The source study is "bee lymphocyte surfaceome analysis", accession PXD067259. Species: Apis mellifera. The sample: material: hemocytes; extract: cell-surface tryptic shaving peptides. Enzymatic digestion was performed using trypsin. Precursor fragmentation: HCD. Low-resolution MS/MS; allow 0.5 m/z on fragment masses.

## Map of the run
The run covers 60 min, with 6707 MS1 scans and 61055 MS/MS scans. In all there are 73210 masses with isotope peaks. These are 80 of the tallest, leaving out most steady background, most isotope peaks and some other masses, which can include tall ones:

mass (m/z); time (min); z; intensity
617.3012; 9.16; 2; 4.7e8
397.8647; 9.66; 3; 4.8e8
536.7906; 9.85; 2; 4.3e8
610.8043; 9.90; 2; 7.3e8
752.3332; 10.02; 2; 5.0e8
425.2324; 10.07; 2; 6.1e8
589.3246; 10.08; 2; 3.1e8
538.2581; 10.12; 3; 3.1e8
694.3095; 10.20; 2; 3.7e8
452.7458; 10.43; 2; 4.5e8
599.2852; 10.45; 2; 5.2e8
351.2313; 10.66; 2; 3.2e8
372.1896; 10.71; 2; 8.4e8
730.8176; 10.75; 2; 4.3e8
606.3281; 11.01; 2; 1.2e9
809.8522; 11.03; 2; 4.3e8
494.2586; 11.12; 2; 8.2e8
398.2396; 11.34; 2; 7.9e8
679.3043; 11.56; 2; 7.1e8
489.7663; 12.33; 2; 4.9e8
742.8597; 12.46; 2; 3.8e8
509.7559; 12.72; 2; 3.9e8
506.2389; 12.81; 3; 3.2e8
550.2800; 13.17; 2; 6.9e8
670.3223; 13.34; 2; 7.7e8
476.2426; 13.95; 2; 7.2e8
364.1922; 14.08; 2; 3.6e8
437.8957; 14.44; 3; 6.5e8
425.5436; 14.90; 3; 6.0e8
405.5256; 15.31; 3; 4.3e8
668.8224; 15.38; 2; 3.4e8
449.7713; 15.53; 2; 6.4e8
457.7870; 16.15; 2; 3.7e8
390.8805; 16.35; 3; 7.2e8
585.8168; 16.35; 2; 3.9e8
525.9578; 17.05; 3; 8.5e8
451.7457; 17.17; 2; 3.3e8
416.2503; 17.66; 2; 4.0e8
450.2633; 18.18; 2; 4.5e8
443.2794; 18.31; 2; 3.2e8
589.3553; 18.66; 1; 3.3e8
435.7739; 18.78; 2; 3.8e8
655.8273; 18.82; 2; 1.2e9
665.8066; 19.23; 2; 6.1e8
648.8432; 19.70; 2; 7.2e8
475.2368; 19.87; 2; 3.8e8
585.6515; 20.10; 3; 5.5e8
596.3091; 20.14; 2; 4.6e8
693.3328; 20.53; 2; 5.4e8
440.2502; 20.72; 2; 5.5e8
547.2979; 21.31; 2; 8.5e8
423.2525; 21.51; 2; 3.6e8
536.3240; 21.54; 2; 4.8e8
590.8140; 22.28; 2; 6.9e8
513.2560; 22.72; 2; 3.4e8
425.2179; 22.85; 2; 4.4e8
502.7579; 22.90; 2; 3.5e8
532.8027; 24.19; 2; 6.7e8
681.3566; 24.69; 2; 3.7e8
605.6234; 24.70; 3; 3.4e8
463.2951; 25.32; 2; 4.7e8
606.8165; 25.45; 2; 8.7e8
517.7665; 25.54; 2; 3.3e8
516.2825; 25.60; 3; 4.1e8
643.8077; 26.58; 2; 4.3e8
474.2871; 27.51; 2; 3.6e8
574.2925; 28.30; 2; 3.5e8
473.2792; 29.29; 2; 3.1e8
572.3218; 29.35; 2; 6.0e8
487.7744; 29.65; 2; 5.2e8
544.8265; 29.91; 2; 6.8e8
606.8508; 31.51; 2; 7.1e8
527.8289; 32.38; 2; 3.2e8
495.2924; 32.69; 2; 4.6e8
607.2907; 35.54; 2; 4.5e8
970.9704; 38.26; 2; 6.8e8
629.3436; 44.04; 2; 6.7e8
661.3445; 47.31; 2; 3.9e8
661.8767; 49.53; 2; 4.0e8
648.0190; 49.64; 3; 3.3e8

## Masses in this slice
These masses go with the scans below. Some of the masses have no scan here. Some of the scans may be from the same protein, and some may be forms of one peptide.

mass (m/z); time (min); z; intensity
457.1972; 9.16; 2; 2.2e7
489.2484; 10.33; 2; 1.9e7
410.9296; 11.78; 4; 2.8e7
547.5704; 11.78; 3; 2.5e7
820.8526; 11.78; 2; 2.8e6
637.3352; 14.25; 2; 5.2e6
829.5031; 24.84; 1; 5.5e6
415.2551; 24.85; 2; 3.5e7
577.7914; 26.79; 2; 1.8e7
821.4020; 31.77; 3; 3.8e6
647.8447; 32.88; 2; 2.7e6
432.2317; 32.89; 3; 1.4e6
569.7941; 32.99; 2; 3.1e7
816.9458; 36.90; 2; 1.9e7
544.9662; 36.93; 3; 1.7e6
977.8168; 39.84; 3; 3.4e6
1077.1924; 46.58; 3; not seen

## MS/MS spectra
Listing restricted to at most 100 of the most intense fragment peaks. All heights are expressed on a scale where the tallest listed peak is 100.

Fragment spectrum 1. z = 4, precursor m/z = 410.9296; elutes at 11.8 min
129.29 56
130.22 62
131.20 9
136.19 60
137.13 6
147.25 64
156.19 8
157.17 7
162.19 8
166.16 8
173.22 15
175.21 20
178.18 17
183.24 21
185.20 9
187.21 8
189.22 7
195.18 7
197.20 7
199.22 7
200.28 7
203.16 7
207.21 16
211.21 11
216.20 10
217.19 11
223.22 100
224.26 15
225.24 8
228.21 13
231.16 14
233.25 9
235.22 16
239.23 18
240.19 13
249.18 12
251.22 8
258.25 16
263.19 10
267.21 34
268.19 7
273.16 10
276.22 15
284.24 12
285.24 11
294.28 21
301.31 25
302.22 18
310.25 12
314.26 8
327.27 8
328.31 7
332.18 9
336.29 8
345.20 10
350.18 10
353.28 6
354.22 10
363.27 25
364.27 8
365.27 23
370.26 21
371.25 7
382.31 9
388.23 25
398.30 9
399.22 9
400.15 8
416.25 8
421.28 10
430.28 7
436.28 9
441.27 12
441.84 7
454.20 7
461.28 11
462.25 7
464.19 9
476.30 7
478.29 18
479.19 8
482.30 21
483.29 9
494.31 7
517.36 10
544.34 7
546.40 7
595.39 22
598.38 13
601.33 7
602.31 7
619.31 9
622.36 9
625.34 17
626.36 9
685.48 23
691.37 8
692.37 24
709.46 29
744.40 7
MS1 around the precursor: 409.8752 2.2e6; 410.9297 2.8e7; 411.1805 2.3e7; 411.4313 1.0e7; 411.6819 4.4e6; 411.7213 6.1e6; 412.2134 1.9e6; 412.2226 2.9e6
Likeliest peptide: FSYHETNHFDSEK, secure, 99%
Fragment matches:
- y1, 147.25
- imm Y, 136.19
- y3, 363.27
- a3, 370.26
- y4, 478.29
- y5, 625.34
- b2, 235.22
- y2-H2O, 258.25
- a2, 207.21
- y2, 276.22
- b2-H2O, 217.19
- y4-NH3, 461.28
- y3-H2O, 345.20
- y10++, 622.36
- y5 M+1, 626.36
- b3, 398.30
- y3 M+1, 364.27
- y4 M+1, 479.19
- y6-H2O, 744.40

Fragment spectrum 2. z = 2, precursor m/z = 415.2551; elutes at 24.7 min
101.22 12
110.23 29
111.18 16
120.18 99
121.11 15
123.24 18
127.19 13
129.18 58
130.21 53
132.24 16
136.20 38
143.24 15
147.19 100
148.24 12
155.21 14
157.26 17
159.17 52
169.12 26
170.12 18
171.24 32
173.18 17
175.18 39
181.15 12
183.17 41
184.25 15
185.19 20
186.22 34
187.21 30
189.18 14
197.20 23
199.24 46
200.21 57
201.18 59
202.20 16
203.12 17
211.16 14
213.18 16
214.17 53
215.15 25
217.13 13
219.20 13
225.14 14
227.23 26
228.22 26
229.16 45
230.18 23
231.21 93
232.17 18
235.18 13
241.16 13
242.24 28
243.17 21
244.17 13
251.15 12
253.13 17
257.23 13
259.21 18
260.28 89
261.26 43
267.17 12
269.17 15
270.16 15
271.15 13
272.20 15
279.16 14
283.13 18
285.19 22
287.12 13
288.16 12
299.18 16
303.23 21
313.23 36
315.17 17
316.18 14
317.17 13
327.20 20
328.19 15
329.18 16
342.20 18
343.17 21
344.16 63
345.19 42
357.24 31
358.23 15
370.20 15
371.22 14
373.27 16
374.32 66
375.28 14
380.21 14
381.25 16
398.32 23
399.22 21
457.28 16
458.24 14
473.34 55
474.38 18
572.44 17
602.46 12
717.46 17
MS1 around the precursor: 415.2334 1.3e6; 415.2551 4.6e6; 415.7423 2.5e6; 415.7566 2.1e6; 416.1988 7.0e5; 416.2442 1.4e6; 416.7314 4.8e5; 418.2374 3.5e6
Likeliest peptide: LDDLILK, favoured, 75% or DDIIIIK, outside chance, 20%
The fragments do not clearly separate these candidates.
Fragment matches, taking the likeliest candidate:
- y1, 147.19
- y2, 260.28
- b3, 344.16
- a2, 201.18
- y1-H2O, 129.18
- b2, 229.16
- y2-H2O, 242.24
- b4, 457.28
- y3, 373.27
- b2-H2O, 211.16

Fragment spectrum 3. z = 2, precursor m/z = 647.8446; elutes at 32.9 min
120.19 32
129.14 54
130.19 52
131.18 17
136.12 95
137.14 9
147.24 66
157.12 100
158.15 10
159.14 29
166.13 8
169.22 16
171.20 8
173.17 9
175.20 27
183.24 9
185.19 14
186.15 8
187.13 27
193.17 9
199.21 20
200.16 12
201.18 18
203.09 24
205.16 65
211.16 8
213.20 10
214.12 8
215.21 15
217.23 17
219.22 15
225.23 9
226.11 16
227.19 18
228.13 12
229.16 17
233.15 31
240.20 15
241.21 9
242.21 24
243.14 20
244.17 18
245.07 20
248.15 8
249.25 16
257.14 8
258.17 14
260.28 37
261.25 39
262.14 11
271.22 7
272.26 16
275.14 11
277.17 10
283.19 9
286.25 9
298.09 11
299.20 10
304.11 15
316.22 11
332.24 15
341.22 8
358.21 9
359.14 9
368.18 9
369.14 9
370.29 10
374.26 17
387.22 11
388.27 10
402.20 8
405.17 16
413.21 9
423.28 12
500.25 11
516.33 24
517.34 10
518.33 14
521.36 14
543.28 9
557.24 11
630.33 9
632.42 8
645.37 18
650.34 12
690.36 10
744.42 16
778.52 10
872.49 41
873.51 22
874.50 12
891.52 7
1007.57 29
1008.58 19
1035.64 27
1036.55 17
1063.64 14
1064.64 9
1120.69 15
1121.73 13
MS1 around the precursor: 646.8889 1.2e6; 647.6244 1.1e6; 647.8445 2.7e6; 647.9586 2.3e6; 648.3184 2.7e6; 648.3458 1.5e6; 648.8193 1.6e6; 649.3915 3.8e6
Likeliest peptide: RMLDEVAGYLK, secure, 99%
Fragment matches:
- imm Y, 136.12
- y1, 147.24
- a1, 129.14
- b8, 872.49
- y2, 260.28
- y9, 1007.57
- b9, 1035.64
- b4, 516.33
- y2-H2O, 242.21
- b8 M+1, 873.51
- y9 M+1, 1008.58
- b5, 645.37
- b9 M+1, 1036.55
- b6, 744.42
- y6, 650.34
- y3, 423.28
- b4 M+1, 517.34
- y6-H2O, 632.42
- b2-NH3, 271.22

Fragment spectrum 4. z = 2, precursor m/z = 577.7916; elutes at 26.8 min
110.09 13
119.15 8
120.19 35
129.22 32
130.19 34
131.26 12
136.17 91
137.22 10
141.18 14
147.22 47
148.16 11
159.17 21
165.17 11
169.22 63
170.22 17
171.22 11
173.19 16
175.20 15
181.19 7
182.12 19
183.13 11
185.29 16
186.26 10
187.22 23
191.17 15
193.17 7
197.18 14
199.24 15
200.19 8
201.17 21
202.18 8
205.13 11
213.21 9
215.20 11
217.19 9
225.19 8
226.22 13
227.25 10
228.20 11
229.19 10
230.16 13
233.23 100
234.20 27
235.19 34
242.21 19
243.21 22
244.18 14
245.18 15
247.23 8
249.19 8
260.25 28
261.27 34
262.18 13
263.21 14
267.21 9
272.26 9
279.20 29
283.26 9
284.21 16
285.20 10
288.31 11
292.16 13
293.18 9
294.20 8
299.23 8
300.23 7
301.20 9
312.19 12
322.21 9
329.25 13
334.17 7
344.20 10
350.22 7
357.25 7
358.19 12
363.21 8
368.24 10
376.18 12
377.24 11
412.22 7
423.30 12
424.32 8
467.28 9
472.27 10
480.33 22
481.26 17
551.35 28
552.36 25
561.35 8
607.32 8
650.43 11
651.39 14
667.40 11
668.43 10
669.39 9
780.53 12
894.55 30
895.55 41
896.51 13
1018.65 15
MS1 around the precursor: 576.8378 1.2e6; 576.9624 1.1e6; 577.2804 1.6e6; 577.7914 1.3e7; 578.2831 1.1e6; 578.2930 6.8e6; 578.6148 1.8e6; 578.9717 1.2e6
Relative to scan 3, this peptide measures about 140.11 Da lighter. The peaks in common include scan 3's y1, y2, y3 and y6. Shifted by that mass: scan 3's b4 to 376.18 (b3 here), b9 to 895.55 (b8 here).
Likeliest peptide: M(ox)LDEVAGYLK, secure, 99%
Fragment matches:
- a2, 233.23
- imm Y, 136.17
- y1, 147.22
- b8, 895.55
- a1, 120.19
- b2, 261.27
- y1-NH3, 130.19
- y1-H2O, 129.22
- y8, 894.55
- y2, 260.25
- y5, 551.35
- y4, 480.33
- b2-H2O or y2-NH3, 243.21
- b8 M+1, 896.51
- b3-H2O, 358.19
- b3, 376.18
- y3, 423.30
- y6, 650.43

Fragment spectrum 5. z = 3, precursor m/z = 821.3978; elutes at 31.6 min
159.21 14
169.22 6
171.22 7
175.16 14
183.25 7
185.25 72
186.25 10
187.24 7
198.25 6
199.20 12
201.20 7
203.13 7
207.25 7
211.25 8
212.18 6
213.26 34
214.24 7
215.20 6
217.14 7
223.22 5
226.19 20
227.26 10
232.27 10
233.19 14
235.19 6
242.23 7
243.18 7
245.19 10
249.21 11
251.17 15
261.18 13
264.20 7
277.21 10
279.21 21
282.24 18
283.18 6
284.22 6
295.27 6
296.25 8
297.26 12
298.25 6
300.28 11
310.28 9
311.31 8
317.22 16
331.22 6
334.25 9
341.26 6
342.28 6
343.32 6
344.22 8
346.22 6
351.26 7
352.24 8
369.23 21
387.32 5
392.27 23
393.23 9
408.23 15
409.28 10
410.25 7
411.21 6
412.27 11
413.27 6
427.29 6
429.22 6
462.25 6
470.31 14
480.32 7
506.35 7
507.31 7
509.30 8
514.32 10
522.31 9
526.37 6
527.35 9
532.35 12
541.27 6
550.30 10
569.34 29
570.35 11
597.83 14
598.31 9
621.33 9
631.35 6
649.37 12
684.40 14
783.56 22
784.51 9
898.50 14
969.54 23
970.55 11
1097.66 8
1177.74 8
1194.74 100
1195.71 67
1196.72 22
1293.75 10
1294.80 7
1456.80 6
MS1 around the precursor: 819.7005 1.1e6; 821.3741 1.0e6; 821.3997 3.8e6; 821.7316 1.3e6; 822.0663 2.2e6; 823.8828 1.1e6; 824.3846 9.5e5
Likeliest peptide: VIYDEPTTSYVPQADVDVTHGR, secure, 99%
Fragment matches:
- y11, 1194.74
- a2, 185.25
- y11 M+1, 1195.71
- b2, 213.26
- y5, 569.34
- y7++, 392.27
- y9, 969.54
- y7, 783.56
- y3, 369.23
- y8, 898.50
- y11++, 597.83
- y6, 684.40
- y4, 470.31
- y1, 175.16
- y9 M+1, 970.55
- y5 M+1, 570.35
- y12, 1293.75
- y2, 232.27
- y7 M+1, 784.51
- y3-NH3, 352.24
- y10, 1097.66
- y12 M+1, 1294.80
- y3-H2O, 351.26
- y13, 1456.80

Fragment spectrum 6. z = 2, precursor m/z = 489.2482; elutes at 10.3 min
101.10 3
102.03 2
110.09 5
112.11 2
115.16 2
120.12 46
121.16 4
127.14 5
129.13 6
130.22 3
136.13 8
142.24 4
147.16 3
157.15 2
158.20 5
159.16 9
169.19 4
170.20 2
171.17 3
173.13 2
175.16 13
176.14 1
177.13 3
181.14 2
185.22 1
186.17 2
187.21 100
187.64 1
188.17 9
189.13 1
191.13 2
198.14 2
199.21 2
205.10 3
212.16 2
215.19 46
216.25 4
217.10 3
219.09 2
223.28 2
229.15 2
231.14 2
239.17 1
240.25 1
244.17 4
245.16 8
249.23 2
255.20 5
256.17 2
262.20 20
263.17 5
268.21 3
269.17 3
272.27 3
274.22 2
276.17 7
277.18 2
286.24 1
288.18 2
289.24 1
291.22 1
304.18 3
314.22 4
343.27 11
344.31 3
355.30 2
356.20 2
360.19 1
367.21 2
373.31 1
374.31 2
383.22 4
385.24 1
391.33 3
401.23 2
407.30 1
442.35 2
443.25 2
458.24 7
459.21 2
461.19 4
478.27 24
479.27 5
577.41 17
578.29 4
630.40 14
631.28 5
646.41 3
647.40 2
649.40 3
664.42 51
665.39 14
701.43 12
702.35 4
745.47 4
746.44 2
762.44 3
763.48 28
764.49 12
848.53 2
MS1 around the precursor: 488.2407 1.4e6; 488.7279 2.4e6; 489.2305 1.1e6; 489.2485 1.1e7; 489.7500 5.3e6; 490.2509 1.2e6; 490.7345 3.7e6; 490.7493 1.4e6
Likeliest peptide: DVVSVSESR, secure, 99%
Fragment matches:
- a2, 187.21
- y6, 664.42
- b2, 215.19
- y7, 763.48
- y4, 478.27
- y2, 262.20
- y5, 577.41
- y6 M+1, 665.39
- y1, 175.16
- y7 M+1, 764.49
- y2-NH3, 245.16
- y1-NH3, 158.20
- y4 M+1, 479.27
- b3, 314.22
- b4-H2O, 383.22
- y2-H2O, 244.17
- y5 M+1, 578.29
- y7-H2O, 745.47
- y3, 391.33
- y6-H2O, 646.41
- b4, 401.23
- y1-H2O, 157.15

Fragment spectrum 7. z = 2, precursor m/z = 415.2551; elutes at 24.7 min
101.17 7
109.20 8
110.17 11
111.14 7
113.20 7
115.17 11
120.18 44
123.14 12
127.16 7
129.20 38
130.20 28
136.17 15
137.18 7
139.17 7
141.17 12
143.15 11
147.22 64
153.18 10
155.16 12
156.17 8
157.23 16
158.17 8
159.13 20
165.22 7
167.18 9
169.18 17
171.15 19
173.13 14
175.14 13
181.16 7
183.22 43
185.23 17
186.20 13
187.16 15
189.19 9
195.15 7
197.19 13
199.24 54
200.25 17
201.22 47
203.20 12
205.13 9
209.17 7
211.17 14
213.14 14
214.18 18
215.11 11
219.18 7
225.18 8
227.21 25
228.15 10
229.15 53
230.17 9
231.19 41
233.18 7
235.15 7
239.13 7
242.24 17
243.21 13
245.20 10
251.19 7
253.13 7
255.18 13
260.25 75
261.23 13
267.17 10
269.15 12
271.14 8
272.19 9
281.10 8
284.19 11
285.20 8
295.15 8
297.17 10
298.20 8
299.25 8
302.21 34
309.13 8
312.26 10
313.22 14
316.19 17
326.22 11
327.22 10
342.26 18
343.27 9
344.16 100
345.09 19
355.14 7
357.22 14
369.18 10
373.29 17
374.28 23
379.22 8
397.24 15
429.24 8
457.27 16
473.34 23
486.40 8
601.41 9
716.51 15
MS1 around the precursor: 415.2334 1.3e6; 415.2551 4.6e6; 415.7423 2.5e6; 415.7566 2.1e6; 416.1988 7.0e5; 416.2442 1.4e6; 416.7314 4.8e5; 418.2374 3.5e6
Likeliest peptide: LDDLILK, secure, 98%
Fragment matches:
- b3, 344.16
- y2, 260.25
- y1, 147.22
- b2, 229.15
- a2, 201.22
- y1-H2O, 129.20
- a3, 316.19
- y2-H2O, 242.24
- y3, 373.29
- b4, 457.27
- y6, 716.51
- b2-H2O, 211.17
- b3-H2O, 326.22
- y5, 601.41
- y4, 486.40

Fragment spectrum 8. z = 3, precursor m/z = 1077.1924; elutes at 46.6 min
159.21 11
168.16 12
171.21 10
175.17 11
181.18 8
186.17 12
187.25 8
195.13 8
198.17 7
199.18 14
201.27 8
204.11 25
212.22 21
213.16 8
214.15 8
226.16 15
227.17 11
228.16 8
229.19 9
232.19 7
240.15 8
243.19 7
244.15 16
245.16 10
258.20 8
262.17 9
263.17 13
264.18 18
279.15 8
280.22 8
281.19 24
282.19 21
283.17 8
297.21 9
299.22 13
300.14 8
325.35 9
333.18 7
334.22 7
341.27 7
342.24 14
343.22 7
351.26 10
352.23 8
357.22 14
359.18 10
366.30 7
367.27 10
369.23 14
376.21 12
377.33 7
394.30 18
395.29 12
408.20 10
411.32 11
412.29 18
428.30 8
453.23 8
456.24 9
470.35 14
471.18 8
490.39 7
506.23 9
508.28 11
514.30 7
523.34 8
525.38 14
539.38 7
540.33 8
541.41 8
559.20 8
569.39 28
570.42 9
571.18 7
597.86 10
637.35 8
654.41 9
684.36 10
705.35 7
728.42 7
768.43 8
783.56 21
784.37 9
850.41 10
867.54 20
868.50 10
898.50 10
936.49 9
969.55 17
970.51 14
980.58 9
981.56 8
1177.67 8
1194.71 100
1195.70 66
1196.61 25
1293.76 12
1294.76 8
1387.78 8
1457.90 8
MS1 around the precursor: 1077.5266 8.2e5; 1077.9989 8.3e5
Against scan 5, this peptide measures about 767.38 Da heavier. The peaks in common include that scan's y5, y6, y7, y8, y9, y11, y11++ and y12. Moved by the same mass: that scan's b2 to 980.58 (b9 here).
Likeliest peptide: NPSIIENVIYDEPTTSYVPQADVDVTHGR, secure, 99%
Fragment matches:
- y11, 1194.71
- y11 M+1, 1195.70
- y5, 569.39
- b3-H2O, 281.19
- y7, 783.56
- b2, 212.22
- b8, 867.54
- b4-H2O, 394.30
- b4, 412.29
- y9, 969.55
- y3, 369.23
- y4, 470.35
- b5, 525.38
- b3, 299.22
- y12, 1293.76
- y1, 175.17
- y6, 684.36
- b8 M+1, 868.50
- y8, 898.50
- y3-H2O, 351.26
- y11++, 597.86
- b9, 980.58
- b6, 654.41
- y7 M+1, 784.37
- y5 M+1, 570.42
- y12 M+1, 1294.76
- b6-NH3, 637.35
- b12, 1387.78
- y11-NH3, 1177.67
- b2-NH3, 195.13
- b7, 768.43
- y2, 232.19

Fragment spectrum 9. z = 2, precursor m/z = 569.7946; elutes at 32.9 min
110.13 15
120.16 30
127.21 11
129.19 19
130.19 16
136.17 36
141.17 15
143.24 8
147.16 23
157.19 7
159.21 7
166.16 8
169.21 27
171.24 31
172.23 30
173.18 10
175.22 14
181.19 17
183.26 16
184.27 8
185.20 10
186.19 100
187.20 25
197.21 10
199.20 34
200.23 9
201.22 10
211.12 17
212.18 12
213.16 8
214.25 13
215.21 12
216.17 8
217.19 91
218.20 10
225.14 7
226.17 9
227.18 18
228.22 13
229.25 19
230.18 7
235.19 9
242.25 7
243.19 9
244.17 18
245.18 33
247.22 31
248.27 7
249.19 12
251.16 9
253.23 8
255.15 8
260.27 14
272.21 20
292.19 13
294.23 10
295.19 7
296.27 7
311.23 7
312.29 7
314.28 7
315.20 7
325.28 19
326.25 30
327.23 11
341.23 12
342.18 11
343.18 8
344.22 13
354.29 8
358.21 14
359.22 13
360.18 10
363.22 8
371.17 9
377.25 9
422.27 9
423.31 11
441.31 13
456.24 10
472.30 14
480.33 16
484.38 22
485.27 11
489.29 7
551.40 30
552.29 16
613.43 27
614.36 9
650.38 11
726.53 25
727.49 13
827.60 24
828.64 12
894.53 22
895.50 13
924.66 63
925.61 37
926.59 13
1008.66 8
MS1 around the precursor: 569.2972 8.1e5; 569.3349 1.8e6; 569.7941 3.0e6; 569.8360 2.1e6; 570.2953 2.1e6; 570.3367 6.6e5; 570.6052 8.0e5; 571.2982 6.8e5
Against scan 4, this peptide measures about 15.99 Da lighter. The peaks in common include scan 4's y1, y2, y3, y4, y5, y6 and y8. Moved by the same mass: scan 4's b2 to 245.18.
Likeliest peptide: MLDEVAGYLK, secure, 99%
Fragment matches:
- a2, 217.19
- imm Y, 136.17
- b2, 245.18
- y5, 551.40
- y1, 147.16
- y8, 894.53
- y1-H2O, 129.19
- b2-H2O, 227.18
- y4, 480.33
- y2, 260.27
- y8 M+1, 895.50
- y3, 423.31
- y6, 650.38
- y2-NH3, 243.19
- y2-H2O, 242.25
- b4, 489.29

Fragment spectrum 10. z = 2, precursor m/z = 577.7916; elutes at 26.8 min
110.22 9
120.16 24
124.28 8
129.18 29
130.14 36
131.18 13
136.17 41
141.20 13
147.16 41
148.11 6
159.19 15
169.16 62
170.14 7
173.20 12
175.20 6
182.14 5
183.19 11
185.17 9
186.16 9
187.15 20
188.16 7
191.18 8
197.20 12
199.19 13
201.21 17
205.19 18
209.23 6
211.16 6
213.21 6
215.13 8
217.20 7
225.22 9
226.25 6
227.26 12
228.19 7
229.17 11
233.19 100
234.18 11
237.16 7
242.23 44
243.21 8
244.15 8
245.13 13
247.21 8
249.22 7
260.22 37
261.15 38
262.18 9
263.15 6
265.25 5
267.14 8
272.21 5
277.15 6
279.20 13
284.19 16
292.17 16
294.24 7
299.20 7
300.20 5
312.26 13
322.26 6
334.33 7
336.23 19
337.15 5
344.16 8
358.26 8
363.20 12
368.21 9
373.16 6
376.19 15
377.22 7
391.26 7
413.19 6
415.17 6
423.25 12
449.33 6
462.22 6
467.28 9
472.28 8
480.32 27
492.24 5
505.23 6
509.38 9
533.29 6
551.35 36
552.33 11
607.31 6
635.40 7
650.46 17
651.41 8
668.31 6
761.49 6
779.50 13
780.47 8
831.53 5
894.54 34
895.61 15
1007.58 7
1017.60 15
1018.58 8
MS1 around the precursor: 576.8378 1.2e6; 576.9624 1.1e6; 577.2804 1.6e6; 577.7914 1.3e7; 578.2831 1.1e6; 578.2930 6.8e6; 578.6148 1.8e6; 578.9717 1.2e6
Same precursor as scan 4 and at about the same time. Recurring here: scan 4's b3, y1, y2, y3, y4, y5, y6 and y8.
Likeliest peptide: M(ox)LDEVAGYLK, secure, 99%
Fragment matches:
- a2, 233.19
- y2-H2O, 242.23
- y1, 147.16
- imm Y, 136.17
- b2, 261.15
- y2, 260.22
- y5, 551.35
- y1-NH3, 130.14
- y8, 894.54
- y1-H2O, 129.18
- y4, 480.32
- a1, 120.16
- y6, 650.46
- y8 M+1, 895.61
- b3, 376.19
- y7, 779.50
- y3, 423.25
- y5 M+1, 552.33
- b3-H2O, 358.26
- y6 M+1, 651.41
- y7 M+1, 780.47
- y9, 1007.58
- b4, 505.23
- y7-H2O, 761.49
- y4-H2O, 462.22

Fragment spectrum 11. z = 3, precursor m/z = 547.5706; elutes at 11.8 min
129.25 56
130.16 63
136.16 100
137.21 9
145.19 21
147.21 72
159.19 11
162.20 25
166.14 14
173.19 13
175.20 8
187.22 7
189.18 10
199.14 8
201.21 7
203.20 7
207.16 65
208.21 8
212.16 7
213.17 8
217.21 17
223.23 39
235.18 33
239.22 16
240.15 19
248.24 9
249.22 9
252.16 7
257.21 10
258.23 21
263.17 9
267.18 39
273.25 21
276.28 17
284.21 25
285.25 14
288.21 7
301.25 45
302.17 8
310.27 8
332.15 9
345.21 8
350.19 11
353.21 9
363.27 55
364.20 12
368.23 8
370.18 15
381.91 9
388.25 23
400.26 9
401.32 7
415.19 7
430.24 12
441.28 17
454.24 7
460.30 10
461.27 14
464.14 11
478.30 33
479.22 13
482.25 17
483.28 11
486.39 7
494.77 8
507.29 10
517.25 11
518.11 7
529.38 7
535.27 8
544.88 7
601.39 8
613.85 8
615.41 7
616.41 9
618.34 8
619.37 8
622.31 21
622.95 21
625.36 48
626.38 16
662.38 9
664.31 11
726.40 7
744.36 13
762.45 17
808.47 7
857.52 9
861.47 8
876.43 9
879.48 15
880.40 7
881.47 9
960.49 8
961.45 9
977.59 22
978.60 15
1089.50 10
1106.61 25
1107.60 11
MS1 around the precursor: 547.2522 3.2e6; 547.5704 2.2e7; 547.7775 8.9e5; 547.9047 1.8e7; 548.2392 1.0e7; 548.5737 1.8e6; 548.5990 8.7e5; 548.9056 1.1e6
Same neutral mass as scan 1, in a different charge state and at about the same time. Shared peaks include that scan's b2, y1, y2, y3, y4, y5 and y10++.
Likeliest peptide: FSYHETNHFDSEK, secure, 99%
Fragment matches:
- imm Y, 136.16
- y1, 147.21
- a2, 207.16
- y1-NH3, 130.16
- y1-H2O, 129.25
- y3, 363.27
- y5, 625.36
- y4, 478.30
- b2, 235.18
- y9, 1106.61
- y8, 977.59
- y10++, 622.31
- y2-H2O, 258.23
- y2, 276.28
- b2-H2O, 217.21
- y6, 762.45
- y5 M+1, 626.38
- b7, 879.48
- y8 M+1, 978.60
- y4-NH3, 461.27
- y4 M+1, 479.22
- y3 M+1, 364.20
- y9 M+1, 1107.60
- b4-H2O, 517.25
- b5, 664.31
- a4, 507.29
- y4-H2O, 460.30
- y7, 876.43
- y6++, 381.91
- b4, 535.27
- b7-H2O, 861.47
- y3-H2O, 345.21
- y8-NH3, 960.49
- b7 M+1, 880.40
- y9-H2O++, 544.88

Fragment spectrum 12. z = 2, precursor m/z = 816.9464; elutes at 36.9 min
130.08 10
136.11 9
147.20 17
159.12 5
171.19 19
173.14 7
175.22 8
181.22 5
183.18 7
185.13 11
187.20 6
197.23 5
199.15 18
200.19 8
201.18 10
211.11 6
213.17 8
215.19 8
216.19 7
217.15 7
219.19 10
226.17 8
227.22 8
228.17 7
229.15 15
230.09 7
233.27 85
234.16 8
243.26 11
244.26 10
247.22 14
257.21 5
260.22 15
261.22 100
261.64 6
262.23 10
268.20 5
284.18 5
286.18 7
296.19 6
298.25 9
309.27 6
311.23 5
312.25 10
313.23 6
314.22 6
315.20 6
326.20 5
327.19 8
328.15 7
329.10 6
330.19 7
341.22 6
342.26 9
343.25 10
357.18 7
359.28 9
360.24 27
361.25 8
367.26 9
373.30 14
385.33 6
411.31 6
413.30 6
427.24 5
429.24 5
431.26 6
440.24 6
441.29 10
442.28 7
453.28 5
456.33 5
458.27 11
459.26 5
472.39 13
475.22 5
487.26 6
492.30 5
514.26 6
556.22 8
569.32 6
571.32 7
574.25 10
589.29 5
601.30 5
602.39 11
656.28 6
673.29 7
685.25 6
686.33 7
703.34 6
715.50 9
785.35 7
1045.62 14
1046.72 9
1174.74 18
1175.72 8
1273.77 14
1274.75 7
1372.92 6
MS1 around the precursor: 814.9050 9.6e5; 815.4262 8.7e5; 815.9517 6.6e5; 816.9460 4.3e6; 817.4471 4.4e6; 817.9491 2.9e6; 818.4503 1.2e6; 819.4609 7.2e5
Likeliest peptide: IFVVESQDNEVLIK, secure, 99%
Fragment matches:
- b2, 261.22
- a2, 233.27
- b3, 360.24
- y10, 1174.74
- y1, 147.20
- y2, 260.22
- y3, 373.30
- y11, 1273.77
- y9, 1045.62
- y4, 472.39
- y2-NH3 or b2-H2O, 243.26
- b4-H2O, 441.29
- b3-NH3, 343.25
- y1-NH3, 130.08
- b3-H2O, 342.26
- y6, 715.50
- y9 M+1, 1046.72
- y10 M+1, 1175.72
- b3 M+1, 361.25
- y11 M+1, 1274.75
- y12, 1372.92
- a4, 431.26

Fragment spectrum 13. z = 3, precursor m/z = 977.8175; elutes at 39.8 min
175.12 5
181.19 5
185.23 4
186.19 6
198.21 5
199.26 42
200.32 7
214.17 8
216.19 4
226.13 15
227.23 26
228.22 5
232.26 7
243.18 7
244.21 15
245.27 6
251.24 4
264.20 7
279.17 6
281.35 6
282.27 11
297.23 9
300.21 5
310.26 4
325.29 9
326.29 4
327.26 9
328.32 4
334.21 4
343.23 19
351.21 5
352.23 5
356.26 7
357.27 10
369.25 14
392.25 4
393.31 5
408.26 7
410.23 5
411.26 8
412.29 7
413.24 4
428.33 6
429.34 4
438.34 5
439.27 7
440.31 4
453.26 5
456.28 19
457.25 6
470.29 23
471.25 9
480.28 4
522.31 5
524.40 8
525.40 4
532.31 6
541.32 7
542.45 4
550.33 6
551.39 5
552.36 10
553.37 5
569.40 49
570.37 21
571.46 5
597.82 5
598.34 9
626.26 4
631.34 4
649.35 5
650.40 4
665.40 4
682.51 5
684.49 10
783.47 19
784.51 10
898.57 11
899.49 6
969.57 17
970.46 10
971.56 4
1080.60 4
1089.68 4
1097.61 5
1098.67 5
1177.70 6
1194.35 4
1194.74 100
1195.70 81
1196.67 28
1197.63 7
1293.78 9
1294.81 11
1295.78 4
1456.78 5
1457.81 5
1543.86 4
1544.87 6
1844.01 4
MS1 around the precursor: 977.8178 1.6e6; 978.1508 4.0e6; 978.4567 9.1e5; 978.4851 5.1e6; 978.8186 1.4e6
Relative to scan 8, the neutral mass is about 298.12 Da lighter. The peaks in common include that scan's y2, y3, y6, y7, y8, y9, y11 and y12. Shifted by that mass: that scan's b5 to 227.23 (b2 here), b6 to 356.26 (b3 here), b9 to 682.51 (b6 here), b12 to 1089.68 (b9 here).
Likeliest peptide: IIENVIYDEPTTSYVPQADVDVTHGR, secure, 98%
Fragment matches:
- y11, 1194.74
- y11 M+1, 1195.70
- y5 or b5, 569.40
- a2, 199.26
- b2, 227.23
- y4 or b4, 470.29
- y7, 783.47
- y9, 969.57
- y3, 369.25
- y8, 898.57
- y6, 684.49
- b5-NH3 or y5-NH3, 552.36
- y9 M+1, 970.46
- y7 M+1, 784.51
- y12, 1293.78
- y2-H2O, 214.17
- b3, 356.26
- y2, 232.26
- y11-NH3, 1177.70
- y8 M+1, 899.49
- y10, 1097.61
- y3-NH3, 352.23
- b6, 682.51
- y13, 1456.78
- y1, 175.12
- y7++, 392.25
- y14, 1543.86
- b9, 1089.68
- y3++, 185.23
- y10-NH3, 1080.60

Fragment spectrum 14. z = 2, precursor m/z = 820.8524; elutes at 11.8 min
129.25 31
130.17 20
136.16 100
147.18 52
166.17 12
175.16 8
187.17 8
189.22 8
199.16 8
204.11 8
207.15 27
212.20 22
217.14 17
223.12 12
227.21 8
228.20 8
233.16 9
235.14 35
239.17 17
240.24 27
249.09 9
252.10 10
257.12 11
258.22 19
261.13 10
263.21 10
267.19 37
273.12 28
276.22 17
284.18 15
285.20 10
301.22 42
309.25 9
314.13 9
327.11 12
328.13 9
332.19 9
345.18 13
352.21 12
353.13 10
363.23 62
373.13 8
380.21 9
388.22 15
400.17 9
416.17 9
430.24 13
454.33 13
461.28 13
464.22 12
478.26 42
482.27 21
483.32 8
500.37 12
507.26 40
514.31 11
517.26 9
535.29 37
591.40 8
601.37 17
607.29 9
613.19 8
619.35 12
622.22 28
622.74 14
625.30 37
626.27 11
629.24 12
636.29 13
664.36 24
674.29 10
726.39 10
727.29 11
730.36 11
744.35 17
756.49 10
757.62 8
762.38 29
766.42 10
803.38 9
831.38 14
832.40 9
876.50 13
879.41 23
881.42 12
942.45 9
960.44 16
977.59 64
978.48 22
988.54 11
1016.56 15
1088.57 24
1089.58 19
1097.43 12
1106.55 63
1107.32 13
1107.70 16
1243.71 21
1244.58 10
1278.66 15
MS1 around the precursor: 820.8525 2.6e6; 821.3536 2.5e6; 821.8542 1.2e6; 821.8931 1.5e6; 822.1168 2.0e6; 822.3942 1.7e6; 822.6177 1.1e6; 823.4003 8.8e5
Same neutral mass as scan 11, at another charge and at about the same time. The peaks in common include scan 11's y2, y3, y4, y5, y6, y7, y8 and y9.
Likeliest peptide: FSYHETNHFDSEK, secure, 99%
Fragment matches:
- imm Y, 136.16
- y8, 977.59
- y9, 1106.55
- y3, 363.23
- y1, 147.18
- y4, 478.26
- a4, 507.26
- y5, 625.30
- b4, 535.29
- b2, 235.14
- y1-H2O, 129.25
- y6, 762.38
- a2, 207.15
- b5, 664.36
- b7, 879.41
- y8 M+1, 978.48
- y10, 1243.71
- y2-H2O, 258.22
- y6-H2O, 744.35
- y2, 276.22
- b2-H2O, 217.14
- y8-NH3, 960.44
- b8, 1016.56
- b10, 1278.66
- y4-NH3, 461.28
- y3-H2O, 345.18
- y7, 876.50
- a5, 636.29
- y5 M+1, 626.27
- y10 M+1, 1244.58
- y5-H2O, 607.29
- b3-H2O, 380.21
- b4-H2O, 517.26

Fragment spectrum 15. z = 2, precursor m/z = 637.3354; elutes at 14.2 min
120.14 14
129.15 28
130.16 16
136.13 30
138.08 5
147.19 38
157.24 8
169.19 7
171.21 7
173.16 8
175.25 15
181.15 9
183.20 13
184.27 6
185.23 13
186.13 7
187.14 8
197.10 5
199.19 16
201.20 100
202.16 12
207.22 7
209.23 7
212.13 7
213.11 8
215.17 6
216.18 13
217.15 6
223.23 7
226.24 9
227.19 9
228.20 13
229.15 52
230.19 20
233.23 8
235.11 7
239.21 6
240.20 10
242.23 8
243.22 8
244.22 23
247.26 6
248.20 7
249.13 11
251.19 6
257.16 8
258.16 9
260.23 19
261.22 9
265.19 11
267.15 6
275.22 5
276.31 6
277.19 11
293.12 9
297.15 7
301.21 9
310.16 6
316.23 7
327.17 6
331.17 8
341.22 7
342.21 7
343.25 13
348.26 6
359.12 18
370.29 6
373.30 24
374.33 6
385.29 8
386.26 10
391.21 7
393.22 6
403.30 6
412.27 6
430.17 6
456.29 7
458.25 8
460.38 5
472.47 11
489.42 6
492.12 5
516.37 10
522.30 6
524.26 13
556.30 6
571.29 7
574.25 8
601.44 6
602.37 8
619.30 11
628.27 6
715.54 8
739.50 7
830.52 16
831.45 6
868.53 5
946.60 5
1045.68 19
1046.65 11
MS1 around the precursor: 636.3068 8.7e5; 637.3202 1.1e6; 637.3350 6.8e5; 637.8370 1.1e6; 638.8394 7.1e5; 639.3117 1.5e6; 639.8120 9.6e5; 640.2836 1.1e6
Against scan 12, this peptide measures about 359.22 Da lighter. Recurring here: that scan's y1, y2, y3, y4, y6 and y9.
Likeliest peptide: VESQDNEVLIK, secure, 99%
Fragment matches:
- a2, 201.20
- b2, 229.15
- y1, 147.19
- y1-H2O, 129.15
- y3, 373.30
- y9, 1045.68
- y2, 260.23
- y7, 830.52
- y4, 472.47
- y9 M+1, 1046.65
- y5++, 301.21
- y2-H2O, 242.23
- y6, 715.54
- b3, 316.23
- y7 M+1, 831.45
- y3 M+1, 374.33
- y5, 601.44

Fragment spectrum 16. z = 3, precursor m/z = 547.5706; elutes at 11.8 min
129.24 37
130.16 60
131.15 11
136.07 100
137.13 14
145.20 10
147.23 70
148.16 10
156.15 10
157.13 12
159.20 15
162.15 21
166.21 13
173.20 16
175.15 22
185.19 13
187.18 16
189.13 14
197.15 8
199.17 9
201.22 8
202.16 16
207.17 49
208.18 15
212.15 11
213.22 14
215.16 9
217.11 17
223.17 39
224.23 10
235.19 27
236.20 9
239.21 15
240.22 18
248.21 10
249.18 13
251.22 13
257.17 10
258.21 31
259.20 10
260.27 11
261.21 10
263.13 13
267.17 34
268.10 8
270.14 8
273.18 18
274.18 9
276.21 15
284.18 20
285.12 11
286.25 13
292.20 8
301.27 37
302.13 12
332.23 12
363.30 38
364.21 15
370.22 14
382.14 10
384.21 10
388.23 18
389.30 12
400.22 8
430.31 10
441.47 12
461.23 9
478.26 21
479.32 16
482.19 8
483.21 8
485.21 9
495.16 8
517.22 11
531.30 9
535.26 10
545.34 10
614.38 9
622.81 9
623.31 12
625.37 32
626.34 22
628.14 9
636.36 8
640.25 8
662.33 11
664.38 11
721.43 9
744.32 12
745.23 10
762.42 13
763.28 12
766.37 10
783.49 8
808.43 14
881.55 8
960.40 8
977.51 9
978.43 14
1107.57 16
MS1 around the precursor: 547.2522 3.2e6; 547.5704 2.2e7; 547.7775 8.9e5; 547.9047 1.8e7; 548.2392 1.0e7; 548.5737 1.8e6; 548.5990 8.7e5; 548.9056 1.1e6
Same precursor as scan 11 and at about the same time. Recurring here: scan 11's b5, y1, y2, y3, y4, y5, y6 and y8.
Likeliest peptide: FSYHETNHFDSEK, secure, 99%
Fragment matches:
- imm Y, 136.07
- y1, 147.23
- y1-NH3, 130.16
- a2, 207.17
- y3, 363.30
- y1-H2O, 129.24
- y5, 625.37
- y2-H2O, 258.21
- b2, 235.19
- y4, 478.26
- y2, 276.21
- a3, 370.22
- y6, 762.42
- b5, 664.38
- b4, 535.26
- y8, 977.51
- y4-NH3, 461.23
- a5, 636.36
- b10++, 640.25
- y8-NH3, 960.40

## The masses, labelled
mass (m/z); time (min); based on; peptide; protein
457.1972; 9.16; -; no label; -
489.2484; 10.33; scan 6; DVVSVSESR; Larval-specific very high density lipoprotein precursor (A0A7M6UWP8)
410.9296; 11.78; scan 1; FSYHETNHFDSEK; Larval-specific very high density lipoprotein precursor (A0A7M6UWP8)
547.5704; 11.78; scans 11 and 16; FSYHETNHFDSEK; Larval-specific very high density lipoprotein precursor (A0A7M6UWP8)
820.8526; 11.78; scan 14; FSYHETNHFDSEK; Larval-specific very high density lipoprotein precursor (A0A7M6UWP8)
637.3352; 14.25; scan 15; VESQDNEVLIK; Larval-specific very high density lipoprotein precursor (A0A7M6UWP8)
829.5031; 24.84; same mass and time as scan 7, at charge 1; LDDLILK; Larval-specific very high density lipoprotein precursor (A0A7M6UWP8)
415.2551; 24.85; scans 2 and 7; LDDLILK; Larval-specific very high density lipoprotein precursor (A0A7M6UWP8)
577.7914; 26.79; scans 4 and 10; M(ox)LDEVAGYLK; Larval-specific very high density lipoprotein precursor (A0A7M6UWP8)
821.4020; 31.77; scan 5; VIYDEPTTSYVPQADVDVTHGR; Larval-specific very high density lipoprotein precursor (A0A7M6UWP8)
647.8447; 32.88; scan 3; RMLDEVAGYLK; Larval-specific very high density lipoprotein precursor (A0A7M6UWP8)
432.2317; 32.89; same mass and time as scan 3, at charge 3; RMLDEVAGYLK; Larval-specific very high density lipoprotein precursor (A0A7M6UWP8)
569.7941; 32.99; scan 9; MLDEVAGYLK; Larval-specific very high density lipoprotein precursor (A0A7M6UWP8)
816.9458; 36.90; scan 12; IFVVESQDNEVLIK; Larval-specific very high density lipoprotein precursor (A0A7M6UWP8)
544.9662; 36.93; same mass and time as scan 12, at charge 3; IFVVESQDNEVLIK; Larval-specific very high density lipoprotein precursor (A0A7M6UWP8)
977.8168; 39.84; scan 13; IIENVIYDEPTTSYVPQADVDVTHGR; Larval-specific very high density lipoprotein precursor (A0A7M6UWP8)
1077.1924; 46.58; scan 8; NPSIIENVIYDEPTTSYVPQADVDVTHGR; Larval-specific very high density lipoprotein precursor (A0A7M6UWP8)

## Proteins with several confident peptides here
- Scans 1, 3, 4, 5, 6, 7, 8, 9, 10, 11, 12, 13, 14, 15 and 16: 10 peptides of Larval-specific very high density lipoprotein precursor (726182, A0A7M6UWP8). These scans cover residues 202-214, 230-243, 275-283, 291-319, 324-330 and 333-343 of its 1507 residues. Scan 2 may belong here too.